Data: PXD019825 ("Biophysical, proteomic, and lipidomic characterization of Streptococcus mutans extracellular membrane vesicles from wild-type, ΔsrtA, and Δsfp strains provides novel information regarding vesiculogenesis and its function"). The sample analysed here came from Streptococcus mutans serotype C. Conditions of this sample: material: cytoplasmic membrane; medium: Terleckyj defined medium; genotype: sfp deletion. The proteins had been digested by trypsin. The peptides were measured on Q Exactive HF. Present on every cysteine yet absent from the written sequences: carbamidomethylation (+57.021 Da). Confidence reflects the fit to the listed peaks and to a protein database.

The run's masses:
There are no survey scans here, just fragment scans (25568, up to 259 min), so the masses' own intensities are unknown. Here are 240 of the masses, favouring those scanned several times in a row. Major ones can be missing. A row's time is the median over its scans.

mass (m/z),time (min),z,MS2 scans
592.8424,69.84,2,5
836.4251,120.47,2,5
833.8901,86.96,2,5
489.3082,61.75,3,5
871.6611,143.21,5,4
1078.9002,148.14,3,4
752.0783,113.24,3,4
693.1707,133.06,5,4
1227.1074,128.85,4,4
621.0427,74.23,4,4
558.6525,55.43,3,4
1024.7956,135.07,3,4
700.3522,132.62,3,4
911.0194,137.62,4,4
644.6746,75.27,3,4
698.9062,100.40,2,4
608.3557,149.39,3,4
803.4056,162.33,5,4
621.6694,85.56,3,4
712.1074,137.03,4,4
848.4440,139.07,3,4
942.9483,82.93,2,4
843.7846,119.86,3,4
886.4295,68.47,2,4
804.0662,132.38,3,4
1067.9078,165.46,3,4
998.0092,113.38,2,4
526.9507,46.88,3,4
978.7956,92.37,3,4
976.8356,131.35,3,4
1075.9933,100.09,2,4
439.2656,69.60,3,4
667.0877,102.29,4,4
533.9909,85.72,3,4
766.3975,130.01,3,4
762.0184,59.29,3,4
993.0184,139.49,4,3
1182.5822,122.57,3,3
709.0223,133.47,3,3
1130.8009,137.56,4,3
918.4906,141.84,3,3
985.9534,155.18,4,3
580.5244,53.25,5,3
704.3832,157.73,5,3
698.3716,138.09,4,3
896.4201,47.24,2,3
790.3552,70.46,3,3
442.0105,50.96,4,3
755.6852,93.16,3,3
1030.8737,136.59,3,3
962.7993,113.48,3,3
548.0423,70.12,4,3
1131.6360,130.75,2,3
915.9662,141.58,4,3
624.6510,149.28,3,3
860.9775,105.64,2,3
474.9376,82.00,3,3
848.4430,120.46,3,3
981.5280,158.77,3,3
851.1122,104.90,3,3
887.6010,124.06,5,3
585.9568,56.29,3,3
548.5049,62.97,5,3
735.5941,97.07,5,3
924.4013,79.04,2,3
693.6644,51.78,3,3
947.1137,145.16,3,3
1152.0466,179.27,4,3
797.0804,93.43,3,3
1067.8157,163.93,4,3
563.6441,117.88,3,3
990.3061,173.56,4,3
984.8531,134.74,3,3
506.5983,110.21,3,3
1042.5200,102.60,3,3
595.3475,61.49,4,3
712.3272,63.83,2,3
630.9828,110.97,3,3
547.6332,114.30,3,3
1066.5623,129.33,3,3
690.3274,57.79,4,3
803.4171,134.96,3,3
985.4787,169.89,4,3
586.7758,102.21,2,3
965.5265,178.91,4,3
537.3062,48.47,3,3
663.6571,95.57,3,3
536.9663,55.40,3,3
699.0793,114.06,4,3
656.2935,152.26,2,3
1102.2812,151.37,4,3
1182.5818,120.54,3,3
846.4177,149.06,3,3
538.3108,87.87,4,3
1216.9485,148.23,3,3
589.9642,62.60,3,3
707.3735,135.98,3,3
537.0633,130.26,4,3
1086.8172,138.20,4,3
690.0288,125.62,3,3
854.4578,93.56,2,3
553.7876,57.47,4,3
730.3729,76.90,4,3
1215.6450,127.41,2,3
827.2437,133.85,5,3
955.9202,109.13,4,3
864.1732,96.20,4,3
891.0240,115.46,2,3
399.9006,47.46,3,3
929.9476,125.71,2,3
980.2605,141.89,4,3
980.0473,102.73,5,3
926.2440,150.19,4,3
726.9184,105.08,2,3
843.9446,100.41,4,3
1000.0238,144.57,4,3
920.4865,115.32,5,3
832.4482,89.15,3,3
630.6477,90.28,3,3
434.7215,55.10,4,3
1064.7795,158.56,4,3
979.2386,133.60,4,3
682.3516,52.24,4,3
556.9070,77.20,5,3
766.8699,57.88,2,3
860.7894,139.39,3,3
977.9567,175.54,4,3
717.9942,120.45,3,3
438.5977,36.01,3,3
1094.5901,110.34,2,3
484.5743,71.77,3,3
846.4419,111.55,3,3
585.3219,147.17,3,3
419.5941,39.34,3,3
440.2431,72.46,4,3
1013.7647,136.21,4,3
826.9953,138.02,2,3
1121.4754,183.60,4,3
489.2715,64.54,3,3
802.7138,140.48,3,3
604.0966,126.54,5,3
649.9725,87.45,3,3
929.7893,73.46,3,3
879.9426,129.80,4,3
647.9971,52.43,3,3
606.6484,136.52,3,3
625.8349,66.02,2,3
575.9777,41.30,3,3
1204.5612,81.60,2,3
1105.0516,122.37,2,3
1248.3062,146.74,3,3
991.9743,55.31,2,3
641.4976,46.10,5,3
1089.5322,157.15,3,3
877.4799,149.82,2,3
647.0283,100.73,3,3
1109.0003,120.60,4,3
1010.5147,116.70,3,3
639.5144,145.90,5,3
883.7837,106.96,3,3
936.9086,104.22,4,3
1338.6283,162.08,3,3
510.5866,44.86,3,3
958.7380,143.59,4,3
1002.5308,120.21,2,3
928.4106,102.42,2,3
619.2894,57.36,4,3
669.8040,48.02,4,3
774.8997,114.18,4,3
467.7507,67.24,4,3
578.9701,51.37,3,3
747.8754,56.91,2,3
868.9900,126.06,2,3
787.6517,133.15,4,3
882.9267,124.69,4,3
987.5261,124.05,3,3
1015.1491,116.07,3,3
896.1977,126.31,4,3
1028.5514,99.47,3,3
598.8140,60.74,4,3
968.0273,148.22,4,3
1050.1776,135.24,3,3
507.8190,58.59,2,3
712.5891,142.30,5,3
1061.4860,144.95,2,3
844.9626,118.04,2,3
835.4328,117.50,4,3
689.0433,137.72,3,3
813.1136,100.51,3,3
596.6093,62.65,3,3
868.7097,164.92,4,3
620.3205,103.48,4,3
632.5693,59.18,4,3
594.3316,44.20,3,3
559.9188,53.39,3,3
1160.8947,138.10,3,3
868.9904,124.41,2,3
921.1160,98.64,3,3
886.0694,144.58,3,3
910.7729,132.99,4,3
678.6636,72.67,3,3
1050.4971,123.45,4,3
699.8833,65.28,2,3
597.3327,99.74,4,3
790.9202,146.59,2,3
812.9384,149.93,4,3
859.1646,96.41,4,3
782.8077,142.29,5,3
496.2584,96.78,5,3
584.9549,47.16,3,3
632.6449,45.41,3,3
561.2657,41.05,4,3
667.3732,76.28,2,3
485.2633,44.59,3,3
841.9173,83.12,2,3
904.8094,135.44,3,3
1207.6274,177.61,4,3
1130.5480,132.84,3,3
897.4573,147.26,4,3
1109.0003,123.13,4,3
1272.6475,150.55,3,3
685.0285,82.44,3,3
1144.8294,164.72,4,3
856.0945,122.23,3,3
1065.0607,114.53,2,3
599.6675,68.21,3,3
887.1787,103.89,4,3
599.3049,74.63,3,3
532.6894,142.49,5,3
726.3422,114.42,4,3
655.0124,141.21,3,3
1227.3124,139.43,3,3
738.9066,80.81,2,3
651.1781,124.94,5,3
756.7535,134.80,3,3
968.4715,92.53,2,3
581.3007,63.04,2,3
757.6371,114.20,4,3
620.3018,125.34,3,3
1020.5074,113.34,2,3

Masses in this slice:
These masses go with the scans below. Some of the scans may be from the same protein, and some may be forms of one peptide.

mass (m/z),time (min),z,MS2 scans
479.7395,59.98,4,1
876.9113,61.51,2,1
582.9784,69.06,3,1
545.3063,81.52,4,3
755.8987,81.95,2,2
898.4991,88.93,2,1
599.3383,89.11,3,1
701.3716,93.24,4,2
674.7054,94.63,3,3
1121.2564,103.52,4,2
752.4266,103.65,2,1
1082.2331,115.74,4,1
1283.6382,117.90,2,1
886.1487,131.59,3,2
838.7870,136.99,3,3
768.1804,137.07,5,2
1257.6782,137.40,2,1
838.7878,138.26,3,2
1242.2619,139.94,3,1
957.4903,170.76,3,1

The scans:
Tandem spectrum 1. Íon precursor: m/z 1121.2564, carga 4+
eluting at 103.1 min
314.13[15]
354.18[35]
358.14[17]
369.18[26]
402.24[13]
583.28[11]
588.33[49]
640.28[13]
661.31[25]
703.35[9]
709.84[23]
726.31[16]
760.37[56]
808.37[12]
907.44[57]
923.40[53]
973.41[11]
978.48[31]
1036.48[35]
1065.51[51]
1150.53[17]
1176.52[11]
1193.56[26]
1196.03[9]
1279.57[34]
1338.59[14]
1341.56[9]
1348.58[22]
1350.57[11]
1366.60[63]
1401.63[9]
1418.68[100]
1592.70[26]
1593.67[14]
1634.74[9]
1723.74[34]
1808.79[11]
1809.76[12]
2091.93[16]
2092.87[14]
Fragment ions: y12 at 1418.68; b11 at 1366.60; y7 at 907.44; y6 at 760.37; b7 at 923.40; y9 at 1065.51; y4 at 588.33; internal PQQ at 354.18; b8 at 1036.48; b10 at 1279.57; b14 at 1723.74; y8 at 978.48; b13 at 1592.70; internal PAAE at 369.18; y10 at 1193.56; b5 at 661.31; y12²⁺ at 709.84; b11-H2O at 1348.58; b9 at 1150.53; internal PEM at 358.14; b18 at 2091.93; internal ESP at 314.13; y3 at 402.24; b10²⁺ at 640.28; b6 at 808.37; b17-NH3²⁺ at 973.41; internal PQQTQ at 583.28; y16 at 1808.79; y10-NH3 at 1176.52; y14 at 1634.74; y12-NH3 at 1401.63; y5 at 703.35; y21²⁺ at 1196.03
Rank 1: RQNFDFDLNESPEMPAAEPQQTQSSSEPQQSAFGDWNLR
Confidence: very high

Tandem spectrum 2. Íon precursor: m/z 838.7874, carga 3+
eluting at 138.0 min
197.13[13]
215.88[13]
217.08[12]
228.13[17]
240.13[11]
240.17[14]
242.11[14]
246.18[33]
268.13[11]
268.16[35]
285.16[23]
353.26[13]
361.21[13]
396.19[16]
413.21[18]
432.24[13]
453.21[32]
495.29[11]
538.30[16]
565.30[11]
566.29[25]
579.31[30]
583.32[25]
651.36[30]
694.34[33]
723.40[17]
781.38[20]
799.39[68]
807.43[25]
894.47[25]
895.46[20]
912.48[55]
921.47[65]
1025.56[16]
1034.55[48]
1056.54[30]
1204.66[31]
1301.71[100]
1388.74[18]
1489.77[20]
Fragment ions: y12 at 1301.71; b8 at 799.39; y8 at 921.47; b9 at 912.48; y9 at 1034.55; internal PGL at 268.16; y2 at 246.18; y6 at 694.34; b5-NH3 at 453.21; y11 at 1204.66; y12²⁺ at 651.36; y5 at 579.31; y7 at 807.43; b6 at 583.32; b9-H2O at 894.47; b6-NH3 at 566.29; b3 at 285.16; b8-H2O at 781.38; y14 at 1489.77; b9-NH3 at 895.46; b4 at 413.21; y13 at 1388.74; internal VQ at 228.13; b4-NH3 at 396.19; b10 at 1025.56; internal SPG at 242.11; y3 at 361.21; y4 at 432.24; internal TD at 217.08; internal PGLIN at 495.29; b6-H2O at 565.30; b3-NH3 at 268.13
Rank 1: QGVQGITDLITSPGLINLDFADVK
Confidence: very high

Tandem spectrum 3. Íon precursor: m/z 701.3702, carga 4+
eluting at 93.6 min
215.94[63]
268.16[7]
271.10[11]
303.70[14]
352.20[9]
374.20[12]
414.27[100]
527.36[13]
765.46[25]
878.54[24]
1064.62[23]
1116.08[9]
Fragment ions: y4 at 414.27; y7 at 765.46; y8 at 878.54; y9 at 1064.62; y5 at 527.36; internal LTH at 352.20; y21²⁺ at 1116.08; internal IPG at 268.16
Rank 1: VASGSGIGSAAQHSQSLEAWLTHIPGIK
Confidence: low

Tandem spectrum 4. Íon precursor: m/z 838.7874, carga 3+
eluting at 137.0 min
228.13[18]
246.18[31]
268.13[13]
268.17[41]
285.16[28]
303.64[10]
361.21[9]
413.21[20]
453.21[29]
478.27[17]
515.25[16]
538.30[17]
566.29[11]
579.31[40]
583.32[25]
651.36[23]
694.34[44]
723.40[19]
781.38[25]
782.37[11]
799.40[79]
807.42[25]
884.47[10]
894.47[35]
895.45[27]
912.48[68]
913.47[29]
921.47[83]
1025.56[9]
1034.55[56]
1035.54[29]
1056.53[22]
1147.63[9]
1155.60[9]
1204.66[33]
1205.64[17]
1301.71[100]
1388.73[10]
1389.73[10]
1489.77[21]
The same precursor as scan 2. The peaks in common include that scan's y7, y8, y9, y11, y12, y12²⁺, y13 and y14.
Fragment ions: y12 at 1301.71; y8 at 921.47; b8 at 799.40; b9 at 912.48; y9 at 1034.55; y6 at 694.34; internal PGL at 268.17; y5 at 579.31; b9-H2O at 894.47; y11 at 1204.66; y2 at 246.18; b5-NH3 at 453.21; b3 at 285.16; b9-NH3 at 895.45; b8-H2O at 781.38; y7 at 807.42; b6 at 583.32; y12²⁺ at 651.36; y14 at 1489.77; b4 at 413.21; internal VQ at 228.13; b3-NH3 at 268.13; b8-NH3 at 782.37; b6-NH3 at 566.29; y13+i at 1389.73; y13 at 1388.73; y10 at 1147.63; b10 at 1025.56; y3 at 361.21
Rank 1: QGVQGITDLITSPGLINLDFADVK
Confidence: very high

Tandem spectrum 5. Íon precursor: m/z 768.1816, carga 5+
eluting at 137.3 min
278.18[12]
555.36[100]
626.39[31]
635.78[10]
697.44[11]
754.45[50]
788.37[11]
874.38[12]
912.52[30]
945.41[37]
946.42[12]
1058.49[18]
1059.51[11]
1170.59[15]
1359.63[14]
Fragment ions: y5 at 555.36; y8 at 754.45; b9 at 945.41; y6 at 626.39; y10 at 912.52; b10 at 1058.49; b13 at 1359.63; y5²⁺ at 278.18; b8 at 874.38; y7 at 697.44; b12-H2O²⁺ at 635.78
Rank 1: KAAEESEEALTEALTGADMVFITAGMGGGSGTGAAPVIAR
Confidence: low

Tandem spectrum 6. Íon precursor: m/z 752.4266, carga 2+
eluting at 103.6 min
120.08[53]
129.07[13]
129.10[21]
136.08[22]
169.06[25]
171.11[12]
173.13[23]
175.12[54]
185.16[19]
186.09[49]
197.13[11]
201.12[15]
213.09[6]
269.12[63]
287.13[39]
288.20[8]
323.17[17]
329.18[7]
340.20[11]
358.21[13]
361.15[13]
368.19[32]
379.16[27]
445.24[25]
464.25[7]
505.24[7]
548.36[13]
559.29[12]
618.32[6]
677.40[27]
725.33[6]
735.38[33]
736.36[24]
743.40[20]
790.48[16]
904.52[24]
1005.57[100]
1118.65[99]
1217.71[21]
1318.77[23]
Fragment ions: y8 at 1005.57; y9 at 1118.65; b3-H2O at 269.12; y1 at 175.12; immonium F at 120.08; b2 at 186.09; b3 at 287.13; b4-H2O at 368.19; y5 at 677.40; b2-NH3 at 169.06; y7 at 904.52; y11 at 1318.77; internal TV-CO at 173.13; y10 at 1217.71; y6 at 790.48; internal TV at 201.12; y4 at 548.36; y2 at 288.20; internal QTV at 329.18
Rank 1: GQTVITNIEFILR
Confidence: very high

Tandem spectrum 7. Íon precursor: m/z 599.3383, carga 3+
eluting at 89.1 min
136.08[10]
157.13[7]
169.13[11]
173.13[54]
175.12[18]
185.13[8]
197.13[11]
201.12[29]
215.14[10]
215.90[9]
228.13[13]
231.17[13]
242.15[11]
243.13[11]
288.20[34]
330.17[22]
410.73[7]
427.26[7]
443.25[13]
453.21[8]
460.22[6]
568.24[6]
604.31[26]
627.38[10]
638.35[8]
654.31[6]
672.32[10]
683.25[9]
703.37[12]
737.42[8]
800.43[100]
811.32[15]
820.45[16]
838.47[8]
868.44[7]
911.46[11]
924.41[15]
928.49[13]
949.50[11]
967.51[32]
Fragment ions: y7 at 800.43; a2 at 173.13; y2 at 288.20; b2 at 201.12; y5 at 604.31; b3 at 330.17; y1 at 175.12; b4 at 443.25; y8 at 928.49; y6 at 703.37; y8-NH3 at 911.46; internal LE at 243.13; internal LQ at 242.15; internal PV at 197.13; internal PV-CO at 169.13; internal LE-CO at 215.14; internal IA at 185.13; internal EIIA at 427.26; internal IA-CO at 157.13
Rank 1: SLEIIALQQPVSNDLR
Confidence: high
Apparently also in the isolation window: GGLAPTNFLIQDDYDR/3 at m/z 598.96, with b3 at 228.13; y3 at 453.21; y6 at 811.32; y7 at 924.41

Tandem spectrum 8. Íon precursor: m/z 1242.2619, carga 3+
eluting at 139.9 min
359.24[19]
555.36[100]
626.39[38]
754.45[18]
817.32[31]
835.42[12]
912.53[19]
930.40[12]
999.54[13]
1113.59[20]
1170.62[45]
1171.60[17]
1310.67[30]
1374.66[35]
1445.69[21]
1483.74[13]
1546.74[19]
Fragment ions: y5 at 555.36; y14 at 1170.62; y6 at 626.39; y16 at 1374.66; b8 at 817.32; y13 at 1113.59; y3 at 359.24; y10 at 912.53; y18 at 1546.74; y8 at 754.45; b9 at 930.40
Rank 1: AAEESEEALTEALTGADMVFITAGM(+15.99)GGGSGTGAAPVIAR
Confidence: high

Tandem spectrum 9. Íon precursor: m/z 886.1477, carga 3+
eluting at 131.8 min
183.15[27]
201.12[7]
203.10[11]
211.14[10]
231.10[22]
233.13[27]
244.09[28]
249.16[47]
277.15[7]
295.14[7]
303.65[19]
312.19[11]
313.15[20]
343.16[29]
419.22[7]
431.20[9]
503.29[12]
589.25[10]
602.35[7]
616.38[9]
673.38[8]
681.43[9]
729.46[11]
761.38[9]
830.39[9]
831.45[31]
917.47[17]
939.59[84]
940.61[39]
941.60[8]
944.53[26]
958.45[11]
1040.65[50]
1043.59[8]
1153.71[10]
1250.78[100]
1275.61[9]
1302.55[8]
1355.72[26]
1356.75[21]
Fragment ions: y12 at 1250.78; y9 at 939.59; y10 at 1040.65; y5 at 503.29; internal PIT at 312.19; y7 at 729.46; y6 at 616.38
Rank 1: TSPYPGFATDLQQPITPLLLTAVGR
Confidence: high

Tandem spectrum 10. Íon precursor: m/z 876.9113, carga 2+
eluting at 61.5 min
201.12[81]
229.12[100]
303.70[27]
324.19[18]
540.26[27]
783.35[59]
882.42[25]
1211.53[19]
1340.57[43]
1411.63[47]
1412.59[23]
Fragment ions: b2 at 229.12; a2 at 201.12; y6 at 783.35; y12 at 1411.63; y11 at 1340.57; y4 at 540.26; y7 at 882.42; y10 at 1211.53; b3-H2O at 324.19
Rank 1: EVIAEDDVVNEYETK
Confidence: very high

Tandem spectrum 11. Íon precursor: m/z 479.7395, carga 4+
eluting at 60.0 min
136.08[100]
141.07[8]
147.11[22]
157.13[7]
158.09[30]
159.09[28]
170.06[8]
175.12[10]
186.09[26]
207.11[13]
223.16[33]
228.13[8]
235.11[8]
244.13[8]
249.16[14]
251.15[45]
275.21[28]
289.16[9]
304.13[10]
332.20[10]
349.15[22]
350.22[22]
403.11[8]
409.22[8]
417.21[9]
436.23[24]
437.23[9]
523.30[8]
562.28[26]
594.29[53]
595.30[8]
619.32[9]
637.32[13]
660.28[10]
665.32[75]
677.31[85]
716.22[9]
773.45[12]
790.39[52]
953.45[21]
Fragment ions: immonium Y at 136.08; y6 at 677.31; b6 at 665.32; b5 at 594.29; y7 at 790.39; b2 at 251.15; a2 at 223.16; internal NA-CO at 158.09; y2 at 275.21; internal NA at 186.09; y5 at 562.28; internal NAY at 349.15; y1 at 147.11; b3 at 350.22; y8 at 953.45; internal AY-CO at 207.11; a6 at 637.32; b3-H2O at 332.20; y6-NH3 at 660.28; internal LN at 228.13; internal AY at 235.11; y4-H2O²⁺ at 244.13
Rank 1: HIVEDALNAYIN(+0.98)GDDKK
Confidence: very high

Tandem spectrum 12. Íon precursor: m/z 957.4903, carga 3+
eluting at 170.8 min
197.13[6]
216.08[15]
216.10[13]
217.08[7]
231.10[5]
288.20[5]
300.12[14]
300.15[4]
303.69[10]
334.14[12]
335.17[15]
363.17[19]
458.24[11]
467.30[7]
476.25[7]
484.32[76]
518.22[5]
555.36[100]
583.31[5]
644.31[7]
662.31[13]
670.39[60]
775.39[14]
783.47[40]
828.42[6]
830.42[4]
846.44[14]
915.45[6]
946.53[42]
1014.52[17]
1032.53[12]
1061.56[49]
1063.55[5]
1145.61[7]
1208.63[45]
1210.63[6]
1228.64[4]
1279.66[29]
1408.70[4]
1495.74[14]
Fragment ions: y5 at 555.36; y4 at 484.32; y6 at 670.39; y9 at 1061.56; y10 at 1208.63; y8 at 946.53; y7 at 783.47; y11 at 1279.66; b4 at 363.17; b11-H2O at 1014.52; a4 at 335.17; y13 at 1495.74; b8 at 775.39; b9 at 846.44; b7 at 662.31; internal AFD at 334.14; b11 at 1032.53; b5-H2O at 458.24; internal ES at 217.08; b12 at 1145.61; y4-NH3 at 467.30; b5 at 476.25; b10-H2O at 915.45; internal PV at 197.13; b9-H2O at 828.42; y2 at 288.20; internal TE at 231.10; y12 at 1408.70; b13-H2O at 1228.64; internal IGE at 300.15
Rank 1: TGGFIGEIASVITESEAFDYLDAPVLR
Confidence: very high

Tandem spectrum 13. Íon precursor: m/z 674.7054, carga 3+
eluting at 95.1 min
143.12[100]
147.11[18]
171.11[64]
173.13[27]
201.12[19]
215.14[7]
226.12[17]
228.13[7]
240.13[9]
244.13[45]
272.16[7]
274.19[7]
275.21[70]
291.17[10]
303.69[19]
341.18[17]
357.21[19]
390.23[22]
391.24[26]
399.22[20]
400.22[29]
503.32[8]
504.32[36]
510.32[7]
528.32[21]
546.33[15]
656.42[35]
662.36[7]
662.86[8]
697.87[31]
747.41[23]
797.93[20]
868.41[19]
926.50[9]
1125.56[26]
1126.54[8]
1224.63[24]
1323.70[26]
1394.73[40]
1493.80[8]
Fragment ions: a2 at 143.12; b2 at 171.11; y13 at 1394.73; y13²⁺ at 697.87; internal SL-CO at 173.13; y12 at 1323.70; y10 at 1125.56; y11 at 1224.63; y14²⁺ at 747.41; y15²⁺ at 797.93; y8 at 868.41; internal SL at 201.12; y1 at 147.11; y3 at 291.17; y18²⁺ at 926.50; y14 at 1493.80; y12²⁺+i at 662.86; internal LT at 215.14; internal TVA at 272.16; y12²⁺ at 662.36; b3 at 228.13
Rank 1: GLGSLTVAVVTRPFGFEGSK
Confidence: very high

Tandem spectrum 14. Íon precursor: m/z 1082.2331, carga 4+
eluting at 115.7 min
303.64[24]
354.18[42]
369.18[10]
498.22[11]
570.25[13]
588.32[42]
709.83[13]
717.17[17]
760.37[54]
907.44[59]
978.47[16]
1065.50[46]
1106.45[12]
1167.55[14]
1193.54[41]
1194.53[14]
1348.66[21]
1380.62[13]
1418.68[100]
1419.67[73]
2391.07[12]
Compared with scan 1, this peptide measures about 156.09 Da lighter. The peaks in common include that scan's y4, y6, y7, y8, y9, y10, y12 and y12²⁺.
Fragment ions: y12 at 1418.68; y7 at 907.44; y6 at 760.37; y9 at 1065.50; y4 at 588.32; internal PQQ at 354.18; y10 at 1193.54; y8 at 978.47; y12²⁺ at 709.83; y21 at 2391.07; b9-NH3 at 1106.45
Rank 1: QNFDFDLNESPEMPAAEPQQTQSSSEPQQSAFGDWNLR
Confidence: low

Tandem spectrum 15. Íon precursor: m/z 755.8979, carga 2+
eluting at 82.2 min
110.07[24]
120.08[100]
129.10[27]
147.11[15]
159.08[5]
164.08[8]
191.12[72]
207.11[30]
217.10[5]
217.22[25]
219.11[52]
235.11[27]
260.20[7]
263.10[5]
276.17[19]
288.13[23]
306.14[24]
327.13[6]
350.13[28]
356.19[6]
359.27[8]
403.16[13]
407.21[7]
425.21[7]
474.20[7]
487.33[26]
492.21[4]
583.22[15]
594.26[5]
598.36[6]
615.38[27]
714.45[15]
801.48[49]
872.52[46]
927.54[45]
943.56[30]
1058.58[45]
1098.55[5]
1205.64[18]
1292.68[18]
Fragment ions: immonium F at 120.08; a2 at 191.12; b2 at 219.11; y8 at 801.48; y9 at 872.52; y11 at 1058.58; y10 at 943.56; internal FS-CO at 207.11; internal SFD at 350.13; y1-H2O at 129.10; y6 at 615.38; internal FS at 235.11; y5 at 487.33; b3 at 306.14; b3-H2O at 288.13; y13 at 1292.68; y12 at 1205.64; y1 at 147.11; y7 at 714.45; y3 at 359.27; y2 at 260.20; y6-NH3 at 598.36; internal VQGA at 356.19; internal AS at 159.08; internal FS-H2O at 217.10; internal FD at 263.10
Rank 1: AFSFDAASVQGAVIK
Confidence: very high

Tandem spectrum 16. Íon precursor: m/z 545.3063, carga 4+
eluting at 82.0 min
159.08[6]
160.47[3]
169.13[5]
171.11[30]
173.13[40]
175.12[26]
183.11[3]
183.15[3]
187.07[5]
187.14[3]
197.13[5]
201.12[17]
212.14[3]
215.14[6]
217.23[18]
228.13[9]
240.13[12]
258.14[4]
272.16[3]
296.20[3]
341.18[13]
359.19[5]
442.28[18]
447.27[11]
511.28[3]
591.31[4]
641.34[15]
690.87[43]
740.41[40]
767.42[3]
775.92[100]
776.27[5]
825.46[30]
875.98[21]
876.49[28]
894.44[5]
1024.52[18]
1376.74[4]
Relative to scan 13, this peptide measures about 156.10 Da heavier. Shared peaks include scan 13's b2 and b3. Shifted by that mass, divided by the ion's charge: scan 13's y3 to 447.27 (y4 here), y8 to 1024.52 (y9 here), y12²⁺ to 740.41 (y13²⁺ here), y13²⁺ to 775.92 (y14²⁺ here), y14²⁺ to 825.46 (y15²⁺ here).
Fragment ions: y14²⁺ at 775.92; y12²⁺ at 690.87; y13²⁺ at 740.41; internal SL-CO at 173.13; b2 at 171.11; y15²⁺ at 825.46; y16²⁺+i at 876.49; y1 at 175.12; y16²⁺ at 875.98; y9 at 1024.52; internal SL at 201.12; y11²⁺ at 641.34; internal LGS-H2O at 240.13; y4 at 447.27; b3 at 228.13; internal LT at 215.14; internal EG-CO at 159.08; internal LT-H2O at 197.13; internal GSLT at 359.19; internal EG at 187.07; internal LGS at 258.14; y14-NH3²⁺ at 767.42; internal TVA at 272.16; b6-H2O at 511.28; internal SL-H2O at 183.11; internal LT-CO at 187.14
Rank 1: GLGSLTVAVVTRPFGFEGSKR
Confidence: very high

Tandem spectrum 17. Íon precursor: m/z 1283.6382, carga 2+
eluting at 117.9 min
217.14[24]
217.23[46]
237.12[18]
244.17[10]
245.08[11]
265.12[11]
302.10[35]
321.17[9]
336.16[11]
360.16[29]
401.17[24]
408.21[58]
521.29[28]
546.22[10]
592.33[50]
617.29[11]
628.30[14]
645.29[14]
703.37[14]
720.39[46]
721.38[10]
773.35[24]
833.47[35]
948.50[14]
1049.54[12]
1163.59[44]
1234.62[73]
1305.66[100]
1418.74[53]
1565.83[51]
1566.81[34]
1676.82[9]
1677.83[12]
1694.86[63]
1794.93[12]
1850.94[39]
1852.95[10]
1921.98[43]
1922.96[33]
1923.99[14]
Fragment ions: y13 at 1305.66; y12 at 1234.62; y16 at 1694.86; y4 at 408.21; y14 at 1418.74; y15 at 1565.83; y6 at 592.33; y7 at 720.39; y11 at 1163.59; y19 at 1921.98; y18 at 1850.94; y8 at 833.47; internal DEG at 302.10; b3 at 360.16; y5 at 521.29; b8 at 773.35; a2 at 217.14; internal DEGV at 401.17; y9 at 948.50; b6 at 645.29; y7-NH3 at 703.37; y16-NH3 at 1677.83; y10 at 1049.54; internal DE at 245.08; a6 at 617.29; b5 at 546.22; y16-H2O at 1676.82; y3 at 321.17
Rank 1: MIDEGVAGVEFIAANTDIQALSSSK
Confidence: very high

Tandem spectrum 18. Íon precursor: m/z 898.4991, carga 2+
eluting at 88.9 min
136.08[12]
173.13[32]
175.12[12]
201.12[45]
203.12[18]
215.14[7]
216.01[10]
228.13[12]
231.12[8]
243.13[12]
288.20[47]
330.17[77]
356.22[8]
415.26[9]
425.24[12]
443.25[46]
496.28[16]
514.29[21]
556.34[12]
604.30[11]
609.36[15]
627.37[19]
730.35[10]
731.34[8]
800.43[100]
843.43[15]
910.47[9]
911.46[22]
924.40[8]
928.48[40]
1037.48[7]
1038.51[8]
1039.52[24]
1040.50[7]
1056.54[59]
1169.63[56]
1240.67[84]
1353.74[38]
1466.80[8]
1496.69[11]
The same neutral mass as scan 7, at another charge and at about the same time. Recurring here: scan 7's b2, b3, b4, y1, y2, y5, y7 and y8.
Fragment ions: y7 at 800.43; y11 at 1240.67; b3 at 330.17; y9 at 1056.54; y10 at 1169.63; y2 at 288.20; b4 at 443.25; b2 at 201.12; y8 at 928.48; y12 at 1353.74; a2 at 173.13; y9-NH3 at 1039.52; y8-NH3 at 911.46; b6 at 627.37; b6-H2O at 609.36; b5 at 556.34; b4-H2O at 425.24; y1 at 175.12; internal LE at 243.13; y5 at 604.30; y8-H2O at 910.47; a4 at 415.26; internal LEI at 356.22; internal LE-CO at 215.14
Rank 1: SLEIIALQQPVSNDLR
Confidence: very high
Apparently also in the isolation window: GGLAPTNFLIQDDYDR/2 at m/z 897.94, with b3 at 228.13; y7 at 924.40; y8 at 1037.48; y12 at 1496.69

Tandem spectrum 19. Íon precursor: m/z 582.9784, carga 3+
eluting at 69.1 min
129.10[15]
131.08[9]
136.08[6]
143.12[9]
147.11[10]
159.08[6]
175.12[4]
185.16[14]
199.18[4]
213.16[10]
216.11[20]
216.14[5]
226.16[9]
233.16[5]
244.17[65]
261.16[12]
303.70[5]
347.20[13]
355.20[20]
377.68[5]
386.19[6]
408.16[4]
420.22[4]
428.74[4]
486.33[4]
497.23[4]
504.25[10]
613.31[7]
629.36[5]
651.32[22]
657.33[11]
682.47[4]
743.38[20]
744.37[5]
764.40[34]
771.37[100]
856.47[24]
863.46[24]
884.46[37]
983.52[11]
Fragment ions: b7 at 771.37; y2 at 244.17; b8 at 884.46; y6 at 764.40; a8 at 856.47; y7 at 863.46; y5 at 651.32; b13-H2O²⁺ at 743.38; y3-H2O at 355.20; y1-H2O at 129.10; internal IV-CO at 185.16; internal IF at 261.16; b9 at 983.52; b6 at 657.33; y4 at 504.25; internal IV at 213.16; y1 at 147.11; y2-H2O at 226.16; a2 at 131.08; b7²⁺ at 386.19; b2 at 159.08; b7-NH3²⁺ at 377.68; internal IF-CO at 233.16; internal FME at 408.16
Rank 1: SAIRDNNIVIFMEPK
Confidence: very high

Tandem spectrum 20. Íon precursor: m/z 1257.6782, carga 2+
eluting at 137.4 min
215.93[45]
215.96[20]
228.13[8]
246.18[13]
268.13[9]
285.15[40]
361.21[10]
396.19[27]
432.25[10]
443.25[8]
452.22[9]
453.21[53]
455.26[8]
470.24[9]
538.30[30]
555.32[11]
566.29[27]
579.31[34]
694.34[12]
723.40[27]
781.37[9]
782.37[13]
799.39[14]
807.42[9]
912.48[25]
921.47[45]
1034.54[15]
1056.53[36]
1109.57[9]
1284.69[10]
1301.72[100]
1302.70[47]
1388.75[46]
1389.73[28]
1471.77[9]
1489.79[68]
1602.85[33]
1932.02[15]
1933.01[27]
Same neutral mass as scan 2, in a different charge state. Recurring here: scan 2's y5, y6, y7, y8, y9, y12, y13 and y14.
Fragment ions: y12 at 1301.72; y14 at 1489.79; b5-NH3 at 453.21; y13 at 1388.75; y8 at 921.47; b3 at 285.15; y5 at 579.31; y15 at 1602.85; y18+i at 1933.01; b6-NH3 at 566.29; b4-NH3 at 396.19; b9 at 912.48; y18 at 1932.02; y9 at 1034.54; b8 at 799.39; y2 at 246.18; b8-NH3 at 782.37; y6 at 694.34; y12-NH3 at 1284.69; y4 at 432.25; y3 at 361.21; b11-NH3 at 1109.57; y7 at 807.42; b8-H2O at 781.37; y14-H2O at 1471.77; b5-H2O at 452.22; b3-NH3 at 268.13; b5 at 470.24; internal ITDL at 443.25; internal VQ at 228.13
Rank 1: QGVQGITDLITSPGLINLDFADVK
Confidence: very high

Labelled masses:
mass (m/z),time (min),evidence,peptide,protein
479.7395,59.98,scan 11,HIVEDALNAYIN(+0.98)GDDKK,phoU
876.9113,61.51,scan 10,EVIAEDDVVNEYETK,phoU
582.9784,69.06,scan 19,SAIRDNNIVIFMEPK,adhB
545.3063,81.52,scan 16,GLGSLTVAVVTRPFGFEGSKR,ftsZ
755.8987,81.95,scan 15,AFSFDAASVQGAVIK,ftsZ
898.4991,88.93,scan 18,SLEIIALQQPVSNDLR,phoU
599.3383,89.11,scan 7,SLEIIALQQPVSNDLR,phoU
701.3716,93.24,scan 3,VASGSGIGSAAQHSQSLEAWLTHIPGIK (uncertain),"adhB, if the peptide is right"
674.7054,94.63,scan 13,GLGSLTVAVVTRPFGFEGSK,ftsZ
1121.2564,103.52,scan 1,RQNFDFDLNESPEMPAAEPQQTQSSSEPQQSAFGDWNLR,ftsZ
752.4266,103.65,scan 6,GQTVITNIEFILR,murA2
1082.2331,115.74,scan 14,QNFDFDLNESPEMPAAEPQQTQSSSEPQQSAFGDWNLR (uncertain),"ftsZ, if the peptide is right"
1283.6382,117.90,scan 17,MIDEGVAGVEFIAANTDIQALSSSK,ftsZ
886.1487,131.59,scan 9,TSPYPGFATDLQQPITPLLLTAVGR,murA2
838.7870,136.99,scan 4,QGVQGITDLITSPGLINLDFADVK,ftsZ
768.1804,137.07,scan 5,KAAEESEEALTEALTGADMVFITAGMGGGSGTGAAPVIAR (uncertain),"ftsZ, if the peptide is right"
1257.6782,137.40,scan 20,QGVQGITDLITSPGLINLDFADVK,ftsZ
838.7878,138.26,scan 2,QGVQGITDLITSPGLINLDFADVK,ftsZ
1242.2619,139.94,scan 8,AAEESEEALTEALTGADMVFITAGM(+15.99)GGGSGTGAAPVIAR,ftsZ
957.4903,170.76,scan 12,TGGFIGEIASVITESEAFDYLDAPVLR,adhB

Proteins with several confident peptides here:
- Scans 1, 2, 4, 8, 13, 15, 16, 17 and 20: 7 peptides of Cell division protein FtsZ (ftsZ, Q8DVD9). These scans cover residues 2-16, 31-55, 82-120, 124-144, 193-216 and 356-394 of its 434 residues. Scans 5 and 14 may belong here too.
- Scans 6 and 9: 2 peptides of UDP-N-acetylglucosamine 1-carboxyvinyltransferase 2 (murA2, Q8DT24). These scans cover residues 297-321 and 386-398 of its 419 residues.
- Scans 7, 10, 11 and 18: 3 peptides of Phosphate-specific transport system accessory protein PhoU (phoU, A0AAX1K416). These scans cover residues 45-59, 64-79 and 130-146 of its 217 residues.
- Scans 12 and 19: 2 peptides of Acetoin dehydrogenase (TPP-dependent), E1 component beta subunit (adhB, Q8DWD6). These scans cover residues 169-183 and 275-301 of its 337 residues. Scan 3 may belong here too.